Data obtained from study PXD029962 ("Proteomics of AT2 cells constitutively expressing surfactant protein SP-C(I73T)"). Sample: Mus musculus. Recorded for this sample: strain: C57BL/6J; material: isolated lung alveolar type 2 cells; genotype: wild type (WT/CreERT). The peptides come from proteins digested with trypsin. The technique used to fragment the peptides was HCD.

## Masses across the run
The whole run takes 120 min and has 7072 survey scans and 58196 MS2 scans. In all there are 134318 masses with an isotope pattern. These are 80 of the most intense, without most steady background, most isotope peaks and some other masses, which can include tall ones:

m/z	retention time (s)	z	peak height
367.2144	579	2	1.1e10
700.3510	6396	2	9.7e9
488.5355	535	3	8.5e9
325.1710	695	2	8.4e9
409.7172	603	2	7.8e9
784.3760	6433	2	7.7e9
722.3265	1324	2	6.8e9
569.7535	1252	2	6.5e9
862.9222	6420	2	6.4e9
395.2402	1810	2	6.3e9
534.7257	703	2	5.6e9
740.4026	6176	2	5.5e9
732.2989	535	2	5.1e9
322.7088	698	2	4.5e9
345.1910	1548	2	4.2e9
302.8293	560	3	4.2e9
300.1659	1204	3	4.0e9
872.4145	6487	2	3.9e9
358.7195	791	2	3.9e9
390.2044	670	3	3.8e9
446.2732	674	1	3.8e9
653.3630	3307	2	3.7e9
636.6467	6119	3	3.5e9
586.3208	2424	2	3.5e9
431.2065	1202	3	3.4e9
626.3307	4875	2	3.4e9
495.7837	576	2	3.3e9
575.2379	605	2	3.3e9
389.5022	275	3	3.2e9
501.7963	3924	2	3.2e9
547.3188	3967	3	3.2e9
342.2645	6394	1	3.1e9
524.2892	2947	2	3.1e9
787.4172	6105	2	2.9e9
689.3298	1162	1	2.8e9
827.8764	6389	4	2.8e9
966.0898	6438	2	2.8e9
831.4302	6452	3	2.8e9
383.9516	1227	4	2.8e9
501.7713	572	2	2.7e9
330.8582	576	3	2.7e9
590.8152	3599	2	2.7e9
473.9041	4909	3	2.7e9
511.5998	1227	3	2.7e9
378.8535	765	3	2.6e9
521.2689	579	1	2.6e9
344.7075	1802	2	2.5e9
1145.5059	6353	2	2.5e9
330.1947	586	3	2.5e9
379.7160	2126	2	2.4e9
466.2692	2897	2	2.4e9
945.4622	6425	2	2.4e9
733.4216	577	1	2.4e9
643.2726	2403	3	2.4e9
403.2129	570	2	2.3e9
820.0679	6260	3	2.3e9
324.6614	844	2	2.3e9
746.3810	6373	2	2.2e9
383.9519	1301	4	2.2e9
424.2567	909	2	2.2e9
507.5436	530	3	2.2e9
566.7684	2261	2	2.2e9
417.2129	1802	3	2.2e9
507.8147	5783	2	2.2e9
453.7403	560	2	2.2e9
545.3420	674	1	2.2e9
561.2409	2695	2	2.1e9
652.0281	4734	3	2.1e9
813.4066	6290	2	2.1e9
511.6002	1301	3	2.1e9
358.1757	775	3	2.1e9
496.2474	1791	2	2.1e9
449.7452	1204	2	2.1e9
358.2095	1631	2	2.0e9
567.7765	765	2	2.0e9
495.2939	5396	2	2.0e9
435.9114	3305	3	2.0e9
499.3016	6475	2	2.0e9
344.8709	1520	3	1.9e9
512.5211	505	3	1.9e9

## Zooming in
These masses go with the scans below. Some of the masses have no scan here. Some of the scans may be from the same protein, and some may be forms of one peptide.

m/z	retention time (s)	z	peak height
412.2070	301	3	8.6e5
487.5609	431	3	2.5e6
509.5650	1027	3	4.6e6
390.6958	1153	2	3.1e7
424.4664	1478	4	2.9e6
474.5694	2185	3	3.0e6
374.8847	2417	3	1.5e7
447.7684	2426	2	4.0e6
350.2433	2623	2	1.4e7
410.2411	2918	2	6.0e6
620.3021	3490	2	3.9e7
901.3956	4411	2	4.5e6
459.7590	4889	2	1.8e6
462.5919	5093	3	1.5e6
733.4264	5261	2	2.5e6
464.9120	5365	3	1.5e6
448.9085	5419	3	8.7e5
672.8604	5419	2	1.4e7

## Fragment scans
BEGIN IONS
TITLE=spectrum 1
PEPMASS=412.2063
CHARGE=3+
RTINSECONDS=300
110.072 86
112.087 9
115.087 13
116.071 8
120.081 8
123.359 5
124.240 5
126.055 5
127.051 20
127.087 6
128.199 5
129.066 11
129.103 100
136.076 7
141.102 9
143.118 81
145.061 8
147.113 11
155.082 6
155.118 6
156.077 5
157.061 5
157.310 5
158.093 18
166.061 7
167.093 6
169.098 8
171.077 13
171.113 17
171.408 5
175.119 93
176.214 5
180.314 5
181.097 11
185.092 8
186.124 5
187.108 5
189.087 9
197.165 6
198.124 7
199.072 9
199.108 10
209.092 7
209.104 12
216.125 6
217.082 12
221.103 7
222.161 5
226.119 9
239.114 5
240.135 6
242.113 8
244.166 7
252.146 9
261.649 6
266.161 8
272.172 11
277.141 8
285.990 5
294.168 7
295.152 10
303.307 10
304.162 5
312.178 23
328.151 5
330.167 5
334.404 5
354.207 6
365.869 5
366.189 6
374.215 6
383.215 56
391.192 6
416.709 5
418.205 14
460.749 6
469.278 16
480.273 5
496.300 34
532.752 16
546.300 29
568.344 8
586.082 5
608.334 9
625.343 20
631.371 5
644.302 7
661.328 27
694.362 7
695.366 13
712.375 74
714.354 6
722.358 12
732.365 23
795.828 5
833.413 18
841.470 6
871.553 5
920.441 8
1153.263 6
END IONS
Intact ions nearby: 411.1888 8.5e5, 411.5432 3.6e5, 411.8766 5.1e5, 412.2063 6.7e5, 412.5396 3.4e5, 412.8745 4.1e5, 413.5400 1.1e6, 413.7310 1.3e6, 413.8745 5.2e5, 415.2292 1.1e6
Identified fragments:
- 175.119: y_1 +R
- 304.162: y_2 +E
- 418.205: y_3 +N
- 546.300: y_4 +K
- 661.328: y_5 +D
- 732.365: y_6 +A
- 833.413: y_7 +T
- 920.441: y_8 +S
- 532.752: y_10²⁺ +GS
- 171.113: b_2 +AV
- 158.093: y_1-NH3
- 644.302: y_5-NH3
- 714.354: y_6-H2O
- 143.118: a_2
- 112.087: imm(R-NH3)
Sequences that fit: {"AVGSSTADKNER": "near certain, 99%"}
Source protein: NAD-dependent protein deacetylase sirtuin-1 (Sirt1, Q923E4)

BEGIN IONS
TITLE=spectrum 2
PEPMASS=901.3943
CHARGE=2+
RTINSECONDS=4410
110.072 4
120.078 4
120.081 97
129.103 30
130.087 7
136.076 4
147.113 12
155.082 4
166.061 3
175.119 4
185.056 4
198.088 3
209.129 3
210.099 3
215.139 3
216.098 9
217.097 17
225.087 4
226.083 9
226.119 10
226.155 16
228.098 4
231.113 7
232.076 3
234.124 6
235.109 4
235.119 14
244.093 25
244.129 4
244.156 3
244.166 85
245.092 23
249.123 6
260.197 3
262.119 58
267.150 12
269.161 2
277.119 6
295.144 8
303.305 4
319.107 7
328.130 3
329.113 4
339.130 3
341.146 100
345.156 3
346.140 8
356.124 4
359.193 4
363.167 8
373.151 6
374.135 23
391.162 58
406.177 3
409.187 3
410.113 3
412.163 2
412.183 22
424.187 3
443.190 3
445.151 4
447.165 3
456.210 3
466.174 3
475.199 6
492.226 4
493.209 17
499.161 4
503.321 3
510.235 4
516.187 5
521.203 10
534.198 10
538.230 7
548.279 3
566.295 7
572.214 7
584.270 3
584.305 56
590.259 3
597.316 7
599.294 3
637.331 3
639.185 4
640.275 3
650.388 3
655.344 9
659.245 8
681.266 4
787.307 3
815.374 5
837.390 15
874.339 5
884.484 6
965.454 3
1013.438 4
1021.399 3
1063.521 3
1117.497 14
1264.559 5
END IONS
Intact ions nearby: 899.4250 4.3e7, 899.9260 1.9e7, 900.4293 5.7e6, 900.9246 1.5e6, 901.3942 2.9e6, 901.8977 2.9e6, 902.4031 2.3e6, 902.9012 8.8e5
Identified fragments:
- 147.113: y_1 +K
- 244.166: y_2 +P
- 359.193: y_3 +D
- 584.305: y_6 +PGA
- 655.344: y_7 +A
- 815.374: y_8 +C(+57.02)
- 1117.497: y_11 +SQS
- 1264.559: y_12 +F
- 262.119: b_2 +FN
- 391.162: b_3 +E
- 538.230: b_4 +F
- 129.103: y_1-H2O
- 130.087: y_1-NH3
- 226.155: y_2-H2O
- 566.295: y_6-H2O
- 637.331: y_7-H2O
- 443.190: y_9-NH3²⁺
- 1013.438: y_10-NH3
- 245.092: b_2-NH3
- 373.151: b_3-H2O
- 374.135: b_3-NH3
- 521.203: b_4-NH3
- 234.124: a_2
- 363.167: a_3
- 510.235: a_4
- 155.082: int. PG
- 198.088: int. SQ-H2O
- 216.098: int. SQ
- 217.097: int. FS-H2O
- 226.083: int. NE-H2O
- 226.119: int. APG
- 232.076: int. C(+57.02)A
- 235.109: int. FS
- 244.093: int. NE
- 249.123: int. EF-CO
- 267.150: int. FF-CO
- 277.119: int. EF
- 295.144: int. FF
- 319.107: int. SC(+57.02)A
- 341.146: int. PGAD
- 406.177: int. EFF-H2O
- 424.187: int. EFF
- 447.165: int. QSC(+57.02)A
- 120.081: imm(F)
Sequences that fit: {"FNEFFSQSC(+57.02)APGADPK": "very likely, 90%"}
Source protein: Lactotransferrin (Ltf, P08071)

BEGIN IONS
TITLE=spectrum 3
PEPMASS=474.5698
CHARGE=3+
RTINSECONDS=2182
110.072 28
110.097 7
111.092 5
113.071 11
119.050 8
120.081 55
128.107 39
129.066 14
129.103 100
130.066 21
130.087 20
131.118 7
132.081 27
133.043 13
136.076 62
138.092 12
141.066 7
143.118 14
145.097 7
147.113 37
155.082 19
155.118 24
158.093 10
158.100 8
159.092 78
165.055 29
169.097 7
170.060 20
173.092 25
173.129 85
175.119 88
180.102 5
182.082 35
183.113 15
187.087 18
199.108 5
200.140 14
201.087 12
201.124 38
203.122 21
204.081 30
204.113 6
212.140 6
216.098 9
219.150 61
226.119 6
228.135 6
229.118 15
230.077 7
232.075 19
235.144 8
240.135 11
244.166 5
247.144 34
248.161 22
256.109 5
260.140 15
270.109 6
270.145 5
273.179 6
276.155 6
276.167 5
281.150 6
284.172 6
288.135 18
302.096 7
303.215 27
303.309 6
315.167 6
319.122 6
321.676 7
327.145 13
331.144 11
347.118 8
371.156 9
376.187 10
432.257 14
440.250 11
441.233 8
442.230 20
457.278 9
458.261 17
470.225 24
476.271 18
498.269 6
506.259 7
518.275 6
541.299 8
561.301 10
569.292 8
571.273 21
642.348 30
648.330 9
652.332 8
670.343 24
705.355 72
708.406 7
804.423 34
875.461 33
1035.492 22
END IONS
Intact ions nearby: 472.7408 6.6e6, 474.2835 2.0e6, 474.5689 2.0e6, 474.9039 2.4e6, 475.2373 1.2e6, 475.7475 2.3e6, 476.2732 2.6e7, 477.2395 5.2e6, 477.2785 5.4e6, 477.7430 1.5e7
Identified fragments:
- 175.119: y_1 +R
- 303.215: y_2 +K
- 432.257: y_3 +E
- 561.301: y_4 +E
- 648.330: y_5 +S
- 705.355: y_6 +G
- 804.423: y_7 +V
- 875.461: y_8 +A
- 1035.492: y_9 +C(+57.02)
- 201.124: b_2 +VT
- 158.093: y_1-NH3
- 183.113: b_2-H2O
- 173.129: a_2
- 228.135: int. AVG
- 315.167: int. AVGS
- 331.144: int. C(+57.02)AV
- 133.043: imm(C(cam))
- 159.092: imm(W)
Sequences that fit: {"VTWC(+57.02)AVGSEEKR": "near certain, 99%"}
Source protein: Lactotransferrin (Ltf, P08071)

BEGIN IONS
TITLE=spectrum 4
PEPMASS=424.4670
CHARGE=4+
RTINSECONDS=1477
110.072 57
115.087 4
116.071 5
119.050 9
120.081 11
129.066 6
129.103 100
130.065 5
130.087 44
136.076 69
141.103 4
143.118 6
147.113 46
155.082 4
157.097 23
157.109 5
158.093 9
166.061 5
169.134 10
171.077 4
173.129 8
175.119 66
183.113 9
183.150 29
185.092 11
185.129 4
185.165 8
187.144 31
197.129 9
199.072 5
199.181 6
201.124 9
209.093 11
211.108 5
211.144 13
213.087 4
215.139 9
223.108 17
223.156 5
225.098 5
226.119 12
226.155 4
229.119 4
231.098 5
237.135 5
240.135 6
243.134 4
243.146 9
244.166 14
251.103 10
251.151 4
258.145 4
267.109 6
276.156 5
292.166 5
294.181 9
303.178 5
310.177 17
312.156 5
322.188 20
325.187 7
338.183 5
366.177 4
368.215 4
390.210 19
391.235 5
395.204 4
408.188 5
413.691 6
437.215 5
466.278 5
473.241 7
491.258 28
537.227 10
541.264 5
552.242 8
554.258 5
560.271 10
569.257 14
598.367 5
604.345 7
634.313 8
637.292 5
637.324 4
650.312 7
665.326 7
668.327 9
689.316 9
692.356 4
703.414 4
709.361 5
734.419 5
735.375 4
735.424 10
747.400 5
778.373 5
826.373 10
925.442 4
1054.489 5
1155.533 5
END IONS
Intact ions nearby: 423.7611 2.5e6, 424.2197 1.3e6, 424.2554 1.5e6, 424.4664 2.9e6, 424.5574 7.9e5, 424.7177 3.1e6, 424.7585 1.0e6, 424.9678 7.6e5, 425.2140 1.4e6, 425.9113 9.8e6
Identified fragments:
- 147.113: y_1 +K
- 310.177: y_2 +Y
- 473.241: y_3 +Y
- 560.271: y_4 +S
- 689.316: y_5 +E
- 826.373: y_6 +H
- 413.691: y_6²⁺
- 925.442: y_7 +V
- 1054.489: y_8 +E
- 1155.533: y_9 +T
- 185.092: b_2 +SP
- 129.103: y_1-H2O
- 130.087: y_1-NH3
- 292.166: y_2-H2O
- 157.097: a_2
- 325.187: int. PLN
- 366.177: int. EVH
- 110.072: imm(H)
- 136.076: imm(Y)
Sequences that fit: {"SPLNKTEVHESYYK": "near certain, 99%"}
Source protein: Peroxisomal acyl-coenzyme A oxidase 1 (Acox1, Q9R0H0)

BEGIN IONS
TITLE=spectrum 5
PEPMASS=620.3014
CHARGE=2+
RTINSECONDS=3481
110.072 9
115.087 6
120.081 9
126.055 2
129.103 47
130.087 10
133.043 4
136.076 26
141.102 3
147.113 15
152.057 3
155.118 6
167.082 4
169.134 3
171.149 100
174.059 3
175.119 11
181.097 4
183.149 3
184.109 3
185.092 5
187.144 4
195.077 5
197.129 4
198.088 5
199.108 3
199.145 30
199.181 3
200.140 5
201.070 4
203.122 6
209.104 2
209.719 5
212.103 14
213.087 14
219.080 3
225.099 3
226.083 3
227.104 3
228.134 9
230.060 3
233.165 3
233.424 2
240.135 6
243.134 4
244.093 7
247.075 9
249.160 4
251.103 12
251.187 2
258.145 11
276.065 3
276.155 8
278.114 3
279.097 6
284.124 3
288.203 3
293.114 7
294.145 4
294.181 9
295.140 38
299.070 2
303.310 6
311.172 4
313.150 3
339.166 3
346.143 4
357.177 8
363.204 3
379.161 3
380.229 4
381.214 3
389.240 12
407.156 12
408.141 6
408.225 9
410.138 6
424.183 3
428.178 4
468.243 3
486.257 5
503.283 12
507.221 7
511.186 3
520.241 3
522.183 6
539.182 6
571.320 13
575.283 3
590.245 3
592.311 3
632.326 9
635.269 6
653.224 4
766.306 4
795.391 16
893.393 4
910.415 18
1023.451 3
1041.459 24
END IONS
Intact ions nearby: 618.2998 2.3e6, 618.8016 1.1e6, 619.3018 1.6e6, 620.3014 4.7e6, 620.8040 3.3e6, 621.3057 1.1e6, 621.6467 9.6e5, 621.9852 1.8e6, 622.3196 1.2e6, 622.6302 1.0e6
Identified fragments:
- 147.113: y_1 +K
- 276.155: y_2 +E
- 389.240: y_3 +L
- 503.283: y_4 +N
- 632.326: y_5 +E
- 795.391: y_6 +Y
- 910.415: y_7 +D
- 1041.459: y_8 +M
- 199.145: b_2 +VV
- 129.103: y_1-H2O
- 130.087: y_1-NH3
- 258.145: y_2-H2O
- 486.257: y_4-NH3
- 893.393: y_7-NH3
- 1023.451: y_8-H2O
- 171.149: a_2
- 339.166: int. ENL-H2O
- 346.143: int. VMD
- 357.177: int. ENL
- 407.156: int. YEN
- 408.141: int. DYE
- 410.138: int. MDY
- 520.241: int. YENL
- 522.183: int. DYEN
- 539.182: int. MDYE
- 136.076: imm(Y)
Sequences that fit: {"VVMDYENLEK": "near certain, 99%"}
Source protein: Purine nucleoside phosphorylase (Pnp, P23492)

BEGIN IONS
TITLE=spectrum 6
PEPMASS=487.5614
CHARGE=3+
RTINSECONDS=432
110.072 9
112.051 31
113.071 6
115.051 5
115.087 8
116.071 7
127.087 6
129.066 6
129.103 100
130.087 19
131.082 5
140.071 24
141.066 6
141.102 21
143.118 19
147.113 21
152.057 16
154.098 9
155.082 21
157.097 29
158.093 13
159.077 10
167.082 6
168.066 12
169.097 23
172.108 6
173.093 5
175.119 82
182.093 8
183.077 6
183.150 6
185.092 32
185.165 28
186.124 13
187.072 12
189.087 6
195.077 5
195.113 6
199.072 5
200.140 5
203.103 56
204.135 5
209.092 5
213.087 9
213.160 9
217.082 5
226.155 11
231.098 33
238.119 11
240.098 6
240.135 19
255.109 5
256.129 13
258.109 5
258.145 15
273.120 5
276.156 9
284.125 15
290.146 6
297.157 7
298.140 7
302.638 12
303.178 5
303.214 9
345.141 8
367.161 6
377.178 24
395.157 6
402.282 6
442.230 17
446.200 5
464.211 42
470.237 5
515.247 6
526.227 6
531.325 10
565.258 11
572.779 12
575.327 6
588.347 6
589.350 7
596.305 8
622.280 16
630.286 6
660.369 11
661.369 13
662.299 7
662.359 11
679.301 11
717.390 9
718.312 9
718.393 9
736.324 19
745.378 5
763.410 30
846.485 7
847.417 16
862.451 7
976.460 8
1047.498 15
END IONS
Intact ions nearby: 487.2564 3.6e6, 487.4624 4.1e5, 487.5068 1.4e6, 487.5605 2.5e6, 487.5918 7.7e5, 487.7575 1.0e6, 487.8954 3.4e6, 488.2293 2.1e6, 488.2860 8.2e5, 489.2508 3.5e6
Identified fragments:
- 175.119: y_1 +R
- 290.146: y_2 +D
- 377.178: y_3 +S
- 464.211: y_4 +S
- 565.258: y_5 +T
- 622.280: y_6 +G
- 679.301: y_7 +G
- 736.324: y_8 +G
- 185.092: b_2 +SP
- 157.097: b_3²⁺ +K
- 442.230: b_4 +E
- 596.305: b_6 +PG
- 158.093: y_1-NH3
- 273.120: y_2-NH3
- 446.200: y_4-H2O
- 302.638: y_6-H2O²⁺
- 718.312: y_8-H2O
- 630.286: y_13-NH3²⁺
- 167.082: b_2-H2O
- 284.125: int. EPG
Sequences that fit: {"SPKEPGEGGGTSSDR": "near certain, 99%"}
Source protein: Rab11 family-interacting protein 1 (Rab11fip1, Q9D620)

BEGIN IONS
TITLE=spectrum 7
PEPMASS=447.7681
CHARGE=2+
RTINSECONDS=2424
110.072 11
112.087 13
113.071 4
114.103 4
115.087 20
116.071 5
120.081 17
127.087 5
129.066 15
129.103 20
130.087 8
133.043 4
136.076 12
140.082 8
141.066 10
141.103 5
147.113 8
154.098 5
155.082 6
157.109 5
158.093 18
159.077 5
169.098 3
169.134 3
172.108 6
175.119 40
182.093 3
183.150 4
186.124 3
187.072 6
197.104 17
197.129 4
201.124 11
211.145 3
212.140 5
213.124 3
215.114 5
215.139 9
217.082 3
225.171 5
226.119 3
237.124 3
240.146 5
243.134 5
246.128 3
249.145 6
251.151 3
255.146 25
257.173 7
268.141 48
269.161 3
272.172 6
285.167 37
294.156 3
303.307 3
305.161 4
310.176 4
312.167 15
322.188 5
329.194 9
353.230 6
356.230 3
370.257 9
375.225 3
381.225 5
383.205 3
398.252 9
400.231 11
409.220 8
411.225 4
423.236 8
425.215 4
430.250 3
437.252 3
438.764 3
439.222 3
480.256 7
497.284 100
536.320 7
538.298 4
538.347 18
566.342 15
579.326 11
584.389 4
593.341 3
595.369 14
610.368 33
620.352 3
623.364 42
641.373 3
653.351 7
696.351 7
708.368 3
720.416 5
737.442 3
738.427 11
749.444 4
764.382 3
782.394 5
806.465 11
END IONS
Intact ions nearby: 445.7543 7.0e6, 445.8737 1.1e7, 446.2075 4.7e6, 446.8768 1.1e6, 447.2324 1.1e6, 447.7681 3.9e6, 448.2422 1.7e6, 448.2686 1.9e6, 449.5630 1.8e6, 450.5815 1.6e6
Identified fragments:
- 175.119: y_1 +R
- 272.172: y_2 +P
- 329.194: y_3 +G
- 400.231: y_4 +A
- 497.284: y_5 +P
- 249.145: y_5²⁺
- 610.368: y_6 +L
- 129.066: b_2 +AG
- 285.167: b_3 +R
- 398.252: b_4 +L
- 566.342: b_6 +PA
- 623.364: b_7 +G
- 720.416: b_8 +P
- 157.109: y_1-H2O
- 158.093: y_1-NH3
- 255.146: y_2-NH3
- 312.167: y_3-NH3
- 383.205: y_4-NH3
- 480.256: y_5-NH3
- 593.341: y_6-NH3
- 749.444: y_7-NH3
- 375.225: y_7-NH3²⁺
- 806.465: y_8-NH3
- 268.141: b_3-NH3
- 381.225: b_4-NH3
- 257.173: a_3
- 370.257: a_4
- 538.347: a_6
- 595.369: a_7
- 438.764: p-H2O²⁺
- 127.087: int. GP-CO
- 141.103: int. PA-CO
- 155.082: int. GP
- 169.098: int. PA
- 183.150: int. LP-CO
- 211.145: int. LP
- 226.119: int. PAG
- 112.087: imm(R-NH3)
Sequences that fit: {"AGRLPAGPR": "near certain, 99%"}
Source protein: Prohibitin-2 (Phb2, O35129)

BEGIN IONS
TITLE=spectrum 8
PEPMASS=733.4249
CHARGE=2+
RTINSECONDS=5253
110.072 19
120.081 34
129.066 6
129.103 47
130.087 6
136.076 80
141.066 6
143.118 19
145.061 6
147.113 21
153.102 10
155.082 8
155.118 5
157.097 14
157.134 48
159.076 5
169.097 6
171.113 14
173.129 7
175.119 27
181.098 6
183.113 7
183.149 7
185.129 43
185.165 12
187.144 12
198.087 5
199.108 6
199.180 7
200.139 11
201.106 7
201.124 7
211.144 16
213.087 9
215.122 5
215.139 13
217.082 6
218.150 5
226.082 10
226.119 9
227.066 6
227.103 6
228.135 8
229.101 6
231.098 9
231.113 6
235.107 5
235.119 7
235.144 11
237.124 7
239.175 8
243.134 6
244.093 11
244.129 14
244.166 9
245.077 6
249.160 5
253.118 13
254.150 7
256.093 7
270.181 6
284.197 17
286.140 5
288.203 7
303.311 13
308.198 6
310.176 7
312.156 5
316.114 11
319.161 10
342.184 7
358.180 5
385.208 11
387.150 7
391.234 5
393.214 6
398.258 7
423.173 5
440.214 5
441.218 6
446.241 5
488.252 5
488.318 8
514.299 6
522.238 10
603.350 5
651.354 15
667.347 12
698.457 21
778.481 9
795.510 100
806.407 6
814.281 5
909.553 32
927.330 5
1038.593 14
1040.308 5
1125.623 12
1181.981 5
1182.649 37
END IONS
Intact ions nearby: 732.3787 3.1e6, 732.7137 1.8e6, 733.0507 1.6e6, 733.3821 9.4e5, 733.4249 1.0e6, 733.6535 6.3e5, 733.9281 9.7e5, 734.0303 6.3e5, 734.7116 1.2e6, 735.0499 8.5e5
Identified fragments:
- 175.119: y_1 +R
- 288.203: y_2 +I
- 488.318: y_4 +TV
- 698.457: y_6 +PL
- 795.510: y_7 +P
- 398.258: y_7²⁺
- 909.553: y_8 +N
- 1038.593: y_9 +E
- 1125.623: y_10 +S
- 1182.649: y_11 +G
- 185.129: b_2 +AL
- 284.197: b_3 +V
- 778.481: y_7-NH3
- 157.134: a_2
- 226.119: int. VGS-H2O
- 244.129: int. VGS
- 270.181: int. LVG
- 308.198: int. PPL
Sequences that fit: {"ALVGSENPPLTVIR": "near certain, 99%"}
Source protein: Ras GTPase-activating-like protein IQGAP2 (Iqgap2, Q3UQ44)

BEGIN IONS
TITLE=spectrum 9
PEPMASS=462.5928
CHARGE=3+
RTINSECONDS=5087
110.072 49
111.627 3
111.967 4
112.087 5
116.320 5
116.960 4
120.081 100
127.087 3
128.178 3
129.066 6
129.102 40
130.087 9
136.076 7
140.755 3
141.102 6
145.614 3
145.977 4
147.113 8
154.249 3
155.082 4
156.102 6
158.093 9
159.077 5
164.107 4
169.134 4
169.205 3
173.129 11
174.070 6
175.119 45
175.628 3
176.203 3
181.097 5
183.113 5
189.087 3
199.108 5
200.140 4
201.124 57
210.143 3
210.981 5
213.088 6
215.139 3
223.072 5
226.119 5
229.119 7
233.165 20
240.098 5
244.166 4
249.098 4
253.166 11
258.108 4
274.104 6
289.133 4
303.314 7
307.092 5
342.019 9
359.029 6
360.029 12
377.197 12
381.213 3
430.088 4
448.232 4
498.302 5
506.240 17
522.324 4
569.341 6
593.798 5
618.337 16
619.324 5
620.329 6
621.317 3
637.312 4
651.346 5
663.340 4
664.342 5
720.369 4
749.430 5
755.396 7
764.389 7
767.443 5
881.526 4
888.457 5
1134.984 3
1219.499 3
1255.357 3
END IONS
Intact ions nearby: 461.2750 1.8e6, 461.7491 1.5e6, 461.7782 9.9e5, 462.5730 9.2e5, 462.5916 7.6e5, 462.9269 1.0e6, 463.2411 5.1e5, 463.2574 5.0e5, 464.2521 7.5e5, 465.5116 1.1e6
Identified fragments:
- 175.119: y_1 +R
- 377.197: y_3 +AM
- 506.240: y_4 +E
- 619.324: y_5 +L
- 720.369: y_6 +T
- 888.457: y_8 +AP
- 229.119: b_2 +DI
- 498.302: b_4 +LR
- 569.341: b_5 +A
- 767.443: b_7 +PT
- 158.093: y_1-NH3
- 289.133: y_2-NH3
- 749.430: b_7-H2O
- 201.124: a_2
- 112.087: imm(R-NH3)
Sequences that fit: {"DILRAPTLEAMR": "near certain, 99%"}
Source protein: Mitogen-activated protein kinase 3 (Mapk3, Q63844)

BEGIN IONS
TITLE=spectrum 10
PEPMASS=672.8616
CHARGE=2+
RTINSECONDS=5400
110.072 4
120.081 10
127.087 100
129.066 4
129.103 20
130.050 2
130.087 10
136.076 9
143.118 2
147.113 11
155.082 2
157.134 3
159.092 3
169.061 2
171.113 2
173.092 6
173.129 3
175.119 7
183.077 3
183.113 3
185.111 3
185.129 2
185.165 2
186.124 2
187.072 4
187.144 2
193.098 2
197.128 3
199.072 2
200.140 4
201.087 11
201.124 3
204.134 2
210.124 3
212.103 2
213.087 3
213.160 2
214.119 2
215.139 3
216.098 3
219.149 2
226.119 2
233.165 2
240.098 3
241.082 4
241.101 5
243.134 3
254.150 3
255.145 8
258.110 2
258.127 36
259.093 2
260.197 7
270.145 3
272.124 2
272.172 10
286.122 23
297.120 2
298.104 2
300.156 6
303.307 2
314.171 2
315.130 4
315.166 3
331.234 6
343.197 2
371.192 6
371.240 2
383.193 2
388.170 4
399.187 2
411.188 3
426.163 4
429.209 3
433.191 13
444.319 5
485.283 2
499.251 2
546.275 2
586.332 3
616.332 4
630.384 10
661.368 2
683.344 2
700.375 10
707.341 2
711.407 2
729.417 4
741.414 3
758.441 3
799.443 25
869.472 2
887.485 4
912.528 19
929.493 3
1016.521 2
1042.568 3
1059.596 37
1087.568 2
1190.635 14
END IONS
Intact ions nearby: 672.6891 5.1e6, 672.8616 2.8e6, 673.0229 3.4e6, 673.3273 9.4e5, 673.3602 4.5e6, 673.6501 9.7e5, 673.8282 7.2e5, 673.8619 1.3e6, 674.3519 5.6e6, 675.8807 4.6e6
Identified fragments:
- 175.119: y_1 +R
- 272.172: y_2 +P
- 371.240: y_3 +V
- 485.283: y_4 +N
- 586.332: y_5 +T
- 700.375: y_6 +N
- 799.443: y_7 +V
- 912.528: y_8 +I
- 1059.596: y_9 +F
- 1190.635: y_10 +M
- 155.082: b_1 +(+57.02)-P
- 286.122: b_2 +M
- 433.191: b_3 +F
- 546.275: b_4 +I
- 255.145: y_2-NH3
- 683.344: y_6-NH3
- 1042.568: y_9-NH3
- 127.087: a_1
- 258.127: a_2
- 185.165: int. IV-CO
- 186.124: int. VN-CO
- 197.128: int. VP
- 213.160: int. IV
- 214.119: int. VN
- 216.098: int. NT
- 315.166: int. VNT
- 429.209: int. VNTN
- 120.081: imm(F)
Sequences that fit: {"(+57.02)-PMFIVNTNVPR": "very likely, 85%"}
Source protein: Macrophage migration inhibitory factor (Mif, P34884)

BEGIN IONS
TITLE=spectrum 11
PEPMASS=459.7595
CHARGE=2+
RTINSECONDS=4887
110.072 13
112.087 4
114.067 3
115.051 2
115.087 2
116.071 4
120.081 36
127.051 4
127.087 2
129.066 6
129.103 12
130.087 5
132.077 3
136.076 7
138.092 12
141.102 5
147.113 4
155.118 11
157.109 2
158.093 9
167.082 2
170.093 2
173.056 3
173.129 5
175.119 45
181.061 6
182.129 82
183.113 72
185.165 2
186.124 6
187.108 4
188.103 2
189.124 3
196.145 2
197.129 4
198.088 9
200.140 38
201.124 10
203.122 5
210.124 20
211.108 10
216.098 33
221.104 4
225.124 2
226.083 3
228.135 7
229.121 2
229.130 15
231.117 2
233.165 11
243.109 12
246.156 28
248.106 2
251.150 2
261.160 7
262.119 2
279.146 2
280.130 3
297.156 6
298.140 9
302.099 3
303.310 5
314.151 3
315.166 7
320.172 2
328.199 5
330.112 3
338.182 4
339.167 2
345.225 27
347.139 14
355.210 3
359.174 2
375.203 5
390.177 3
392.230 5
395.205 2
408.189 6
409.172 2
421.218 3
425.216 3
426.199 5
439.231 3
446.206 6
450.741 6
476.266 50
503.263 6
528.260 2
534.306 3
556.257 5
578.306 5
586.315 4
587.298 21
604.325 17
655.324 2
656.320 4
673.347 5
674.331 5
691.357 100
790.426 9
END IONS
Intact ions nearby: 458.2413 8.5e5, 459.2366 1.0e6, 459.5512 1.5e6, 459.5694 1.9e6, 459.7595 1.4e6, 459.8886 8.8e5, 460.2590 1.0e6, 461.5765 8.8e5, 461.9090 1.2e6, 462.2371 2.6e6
Identified fragments: no assignments
Sequences that fit: unassigned

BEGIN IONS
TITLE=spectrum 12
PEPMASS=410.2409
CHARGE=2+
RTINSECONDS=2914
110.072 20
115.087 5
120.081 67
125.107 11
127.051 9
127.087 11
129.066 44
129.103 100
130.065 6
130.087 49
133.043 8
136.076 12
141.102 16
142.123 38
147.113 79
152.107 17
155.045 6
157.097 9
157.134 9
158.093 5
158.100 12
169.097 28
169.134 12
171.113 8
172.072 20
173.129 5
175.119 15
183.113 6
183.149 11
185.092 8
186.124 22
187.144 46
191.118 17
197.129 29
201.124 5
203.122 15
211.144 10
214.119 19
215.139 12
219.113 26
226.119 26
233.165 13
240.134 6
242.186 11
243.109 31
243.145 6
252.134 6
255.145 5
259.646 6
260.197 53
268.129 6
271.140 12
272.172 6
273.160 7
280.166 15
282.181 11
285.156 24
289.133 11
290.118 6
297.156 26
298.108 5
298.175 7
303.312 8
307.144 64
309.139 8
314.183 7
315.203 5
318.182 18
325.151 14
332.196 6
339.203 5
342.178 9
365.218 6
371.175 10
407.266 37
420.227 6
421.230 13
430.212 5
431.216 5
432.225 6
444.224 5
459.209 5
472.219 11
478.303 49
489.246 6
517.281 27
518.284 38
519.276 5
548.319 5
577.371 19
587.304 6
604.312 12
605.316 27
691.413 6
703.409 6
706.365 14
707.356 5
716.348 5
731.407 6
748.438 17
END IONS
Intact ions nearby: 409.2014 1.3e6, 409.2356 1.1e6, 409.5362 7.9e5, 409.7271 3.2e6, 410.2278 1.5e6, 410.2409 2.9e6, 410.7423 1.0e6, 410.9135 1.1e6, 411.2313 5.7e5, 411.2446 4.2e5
Identified fragments:
- 147.113: y_1 +K
- 260.197: y_2 +L
- 407.266: y_3 +F
- 478.303: y_4 +A
- 577.371: y_5 +V
- 691.413: y_6 +N
- 748.438: y_7 +G
- 129.066: b_2 +AG
- 243.109: b_3 +N
- 342.178: b_4 +V
- 129.103: y_1-H2O
- 130.087: y_1-NH3
- 242.186: y_2-H2O
- 731.407: y_7-NH3
- 325.151: b_4-NH3
- 314.183: a_4
- 271.140: int. GNV
- 285.156: int. NVA
- 318.182: int. VAF
- 332.196: int. AFL
- 432.225: int. NVAF
- 120.081: imm(F)
Sequences that fit: {"AGNVAFLK": "near certain, 99%"}
Source protein: Lactotransferrin (Ltf, P08071)

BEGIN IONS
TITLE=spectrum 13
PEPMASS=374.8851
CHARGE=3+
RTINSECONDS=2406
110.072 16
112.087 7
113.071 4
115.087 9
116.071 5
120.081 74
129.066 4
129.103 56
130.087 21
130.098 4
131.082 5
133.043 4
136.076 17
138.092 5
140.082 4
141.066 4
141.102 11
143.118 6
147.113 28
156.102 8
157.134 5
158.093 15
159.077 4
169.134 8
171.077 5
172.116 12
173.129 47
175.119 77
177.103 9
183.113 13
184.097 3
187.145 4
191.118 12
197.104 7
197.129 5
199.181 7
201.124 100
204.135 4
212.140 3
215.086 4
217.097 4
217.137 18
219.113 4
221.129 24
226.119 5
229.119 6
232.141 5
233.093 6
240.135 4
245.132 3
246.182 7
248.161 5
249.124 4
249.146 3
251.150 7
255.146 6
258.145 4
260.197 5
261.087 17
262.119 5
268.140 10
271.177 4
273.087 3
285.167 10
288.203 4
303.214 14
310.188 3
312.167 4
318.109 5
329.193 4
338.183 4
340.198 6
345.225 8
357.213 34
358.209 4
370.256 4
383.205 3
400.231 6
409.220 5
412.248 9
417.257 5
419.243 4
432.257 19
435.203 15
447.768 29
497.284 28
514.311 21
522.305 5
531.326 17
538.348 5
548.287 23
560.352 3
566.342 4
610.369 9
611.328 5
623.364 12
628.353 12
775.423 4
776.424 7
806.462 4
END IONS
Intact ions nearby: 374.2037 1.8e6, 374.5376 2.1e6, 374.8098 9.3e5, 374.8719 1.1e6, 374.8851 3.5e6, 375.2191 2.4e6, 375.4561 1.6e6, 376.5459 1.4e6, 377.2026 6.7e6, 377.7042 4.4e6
Against scan 7, this peptide measures about 228.11 Da heavier. Shared peaks include that scan's y_1, y_3, y_4, y_5, y_5²⁺ and y_6.
Identified fragments:
- 175.119: y_1 +R
- 329.193: y_3 +GP
- 400.231: y_4 +A
- 497.284: y_5 +P
- 249.146: y_5²⁺
- 610.369: y_6 +L
- 412.248: y_8²⁺ +GR
- 447.768: y_9²⁺ +A
- 229.119: b_2 +DL
- 158.093: y_1-NH3
- 255.146: y_2-NH3
- 312.167: y_3-NH3
- 383.205: y_4-NH3
- 806.462: y_8-NH3
- 201.124: a_2
- 226.119: int. PAG
- 285.167: int. AGR
- 112.087: imm(R-NH3)
Sequences that fit: {"DLAGRLPAGPR": "near certain, 99%"}
Source protein: Prohibitin-2 (Phb2, O35129)

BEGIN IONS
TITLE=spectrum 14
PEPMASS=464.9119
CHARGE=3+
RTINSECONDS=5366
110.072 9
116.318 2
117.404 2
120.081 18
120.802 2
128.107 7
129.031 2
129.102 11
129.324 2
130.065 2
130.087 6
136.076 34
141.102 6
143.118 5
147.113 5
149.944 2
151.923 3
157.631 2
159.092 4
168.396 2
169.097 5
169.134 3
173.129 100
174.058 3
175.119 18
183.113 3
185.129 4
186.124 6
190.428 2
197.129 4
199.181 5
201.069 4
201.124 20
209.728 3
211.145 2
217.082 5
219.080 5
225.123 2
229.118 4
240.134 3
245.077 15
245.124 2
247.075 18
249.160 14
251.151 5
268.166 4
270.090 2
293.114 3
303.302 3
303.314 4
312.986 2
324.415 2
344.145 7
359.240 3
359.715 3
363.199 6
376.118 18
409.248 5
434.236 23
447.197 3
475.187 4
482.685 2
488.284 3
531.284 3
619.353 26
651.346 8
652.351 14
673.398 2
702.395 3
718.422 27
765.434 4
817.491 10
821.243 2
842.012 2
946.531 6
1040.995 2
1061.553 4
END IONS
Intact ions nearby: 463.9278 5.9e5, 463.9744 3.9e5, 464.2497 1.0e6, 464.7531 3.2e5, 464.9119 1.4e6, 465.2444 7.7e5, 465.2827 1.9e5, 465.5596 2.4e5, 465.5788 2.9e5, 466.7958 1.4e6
Identified fragments:
- 175.119: y_1 +R
- 363.199: y_3 +TS
- 434.236: y_4 +A
- 619.353: y_5 +K(+57.02)
- 718.422: y_6 +V
- 359.715: y_6²⁺
- 817.491: y_7 +V
- 409.248: y_7²⁺
- 946.531: y_8 +E
- 1061.553: y_9 +D
- 531.284: y_9²⁺
- 201.124: b_2 +SL
- 245.124: y_2-NH3
- 183.113: b_2-H2O
- 173.129: a_2
- 217.082: int. DE-CO
- 219.080: int. MD-CO
- 229.118: int. EV
- 245.077: int. DE
- 247.075: int. MD
- 344.145: int. DEV
- 376.118: int. MDE
- 475.187: int. MDEV
Sequences that fit: {"SLMDEVVK(+57.02)ATSR": "very likely, 90%"}
Source protein: Phosphoglycerate kinase 1 (Pgk1, P09411)

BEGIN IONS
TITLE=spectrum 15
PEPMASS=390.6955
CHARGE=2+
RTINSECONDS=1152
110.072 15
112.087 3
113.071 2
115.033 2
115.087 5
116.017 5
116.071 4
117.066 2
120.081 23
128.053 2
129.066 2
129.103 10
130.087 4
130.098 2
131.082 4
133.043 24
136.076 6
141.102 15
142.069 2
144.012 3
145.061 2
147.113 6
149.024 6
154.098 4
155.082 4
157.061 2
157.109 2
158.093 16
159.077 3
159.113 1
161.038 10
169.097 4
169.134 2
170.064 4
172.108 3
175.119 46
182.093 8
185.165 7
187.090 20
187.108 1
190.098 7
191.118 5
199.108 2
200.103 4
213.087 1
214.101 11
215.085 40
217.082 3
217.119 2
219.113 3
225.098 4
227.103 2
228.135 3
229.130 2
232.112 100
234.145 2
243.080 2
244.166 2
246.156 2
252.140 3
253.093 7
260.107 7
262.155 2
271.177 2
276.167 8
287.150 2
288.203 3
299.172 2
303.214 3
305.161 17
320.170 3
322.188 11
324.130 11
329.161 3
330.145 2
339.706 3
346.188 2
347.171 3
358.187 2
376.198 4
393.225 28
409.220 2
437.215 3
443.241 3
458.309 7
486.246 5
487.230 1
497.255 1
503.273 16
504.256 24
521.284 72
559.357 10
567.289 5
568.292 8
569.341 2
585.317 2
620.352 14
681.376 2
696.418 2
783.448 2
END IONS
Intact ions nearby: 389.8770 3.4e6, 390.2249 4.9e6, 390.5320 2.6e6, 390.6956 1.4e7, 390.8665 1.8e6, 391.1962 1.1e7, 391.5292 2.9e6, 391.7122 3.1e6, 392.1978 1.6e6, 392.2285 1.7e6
Identified fragments:
- 175.119: y_1 +R
- 322.188: y_2 +F
- 393.225: y_3 +A
- 521.284: y_4 +Q
- 260.107: b_3 +MAG
- 157.109: y_1-H2O
- 158.093: y_1-NH3
- 305.161: y_2-NH3
- 376.198: y_3-NH3
- 503.273: y_4-H2O
- 504.256: y_4-NH3
- 232.112: a_3
- 129.066: int. AG
- 172.108: int. QA-CO
- 191.118: int. AF-CO
- 200.103: int. QA
- 219.113: int. AF
- 347.171: int. QAF
- 112.087: imm(R-NH3)
- 120.081: imm(F)
Sequences that fit: {"MAGQAFR": "long shot, 30%"}
Source protein: 10 kDa heat shock protein, mitochondrial (Hspe1, Q64433), if the peptide is right

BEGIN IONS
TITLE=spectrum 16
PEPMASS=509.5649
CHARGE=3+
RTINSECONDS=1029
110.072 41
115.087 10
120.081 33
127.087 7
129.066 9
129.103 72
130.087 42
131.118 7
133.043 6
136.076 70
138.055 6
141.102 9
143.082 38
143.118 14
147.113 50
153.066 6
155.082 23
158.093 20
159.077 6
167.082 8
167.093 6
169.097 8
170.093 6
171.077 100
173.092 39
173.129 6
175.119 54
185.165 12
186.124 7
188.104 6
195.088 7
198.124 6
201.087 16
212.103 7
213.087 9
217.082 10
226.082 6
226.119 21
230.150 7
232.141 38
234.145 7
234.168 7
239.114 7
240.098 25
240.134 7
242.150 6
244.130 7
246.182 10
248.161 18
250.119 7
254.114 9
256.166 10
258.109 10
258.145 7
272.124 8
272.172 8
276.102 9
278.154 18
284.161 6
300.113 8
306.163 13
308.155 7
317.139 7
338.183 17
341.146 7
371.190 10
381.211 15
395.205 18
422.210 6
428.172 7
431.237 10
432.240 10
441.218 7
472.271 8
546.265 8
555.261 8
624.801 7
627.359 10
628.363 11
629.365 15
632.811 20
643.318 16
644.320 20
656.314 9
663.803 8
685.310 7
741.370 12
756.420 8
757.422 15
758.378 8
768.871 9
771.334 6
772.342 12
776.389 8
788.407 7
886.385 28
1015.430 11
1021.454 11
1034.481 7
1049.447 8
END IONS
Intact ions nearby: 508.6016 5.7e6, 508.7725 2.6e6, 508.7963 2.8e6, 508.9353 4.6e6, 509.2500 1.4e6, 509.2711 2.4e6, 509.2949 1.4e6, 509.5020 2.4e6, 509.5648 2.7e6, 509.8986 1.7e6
Identified fragments:
- 147.113: y_1 +K
- 278.154: y_2 +M
- 441.218: y_3 +Y
- 555.261: y_4 +N
- 771.334: y_6 +SE
- 663.803: y_11²⁺
- 201.087: b_2 +AE
- 685.310: b_6
- 129.103: y_1-H2O
- 130.087: y_1-NH3
- 173.092: a_2
- 133.043: imm(C(cam))
- 136.076: imm(Y)
Sequences that fit: {"AEC(+57.02)RPAASENYMK": "near certain, 99%"}
Source protein: General transcription factor IIF subunit 2 (Gtf2f2, Q8R0A0)

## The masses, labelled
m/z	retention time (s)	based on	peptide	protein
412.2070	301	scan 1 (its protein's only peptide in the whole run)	AVGSSTADKNER	Sirt1 (rests on one peptide)
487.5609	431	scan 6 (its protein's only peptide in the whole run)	SPKEPGEGGGTSSDR	Rab11fip1 (rests on one peptide)
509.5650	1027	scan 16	AEC(+57.02)RPAASENYMK	Gtf2f2
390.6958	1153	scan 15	MAGQAFR (only a guess)	Hspe1, if the peptide is right
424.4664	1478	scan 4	SPLNKTEVHESYYK	Acox1
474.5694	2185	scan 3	VTWC(+57.02)AVGSEEKR	Ltf
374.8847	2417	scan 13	DLAGRLPAGPR	Phb2
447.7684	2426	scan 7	AGRLPAGPR	Phb2
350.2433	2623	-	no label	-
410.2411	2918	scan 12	AGNVAFLK	Ltf
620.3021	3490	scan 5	VVMDYENLEK	Pnp
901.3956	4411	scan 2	FNEFFSQSC(+57.02)APGADPK	Ltf
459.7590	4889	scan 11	no label	-
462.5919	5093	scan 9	DILRAPTLEAMR	Mapk3
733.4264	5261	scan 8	ALVGSENPPLTVIR	Iqgap2
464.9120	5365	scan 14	SLMDEVVK(+57.02)ATSR	Pgk1
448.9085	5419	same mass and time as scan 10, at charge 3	(+57.02)-PMFIVNTNVPR	Mif
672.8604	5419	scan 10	(+57.02)-PMFIVNTNVPR	Mif

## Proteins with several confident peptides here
- Scans 2, 3 and 12: 3 peptides of Lactotransferrin (Ltf, P08071). These scans cover residues 363-374, 501-516 and 555-562 of its 707 residues.
- Scans 7 and 13: 2 peptides of Prohibitin-2 (Phb2, O35129). These scans cover residues 7-17 of its 299 residues.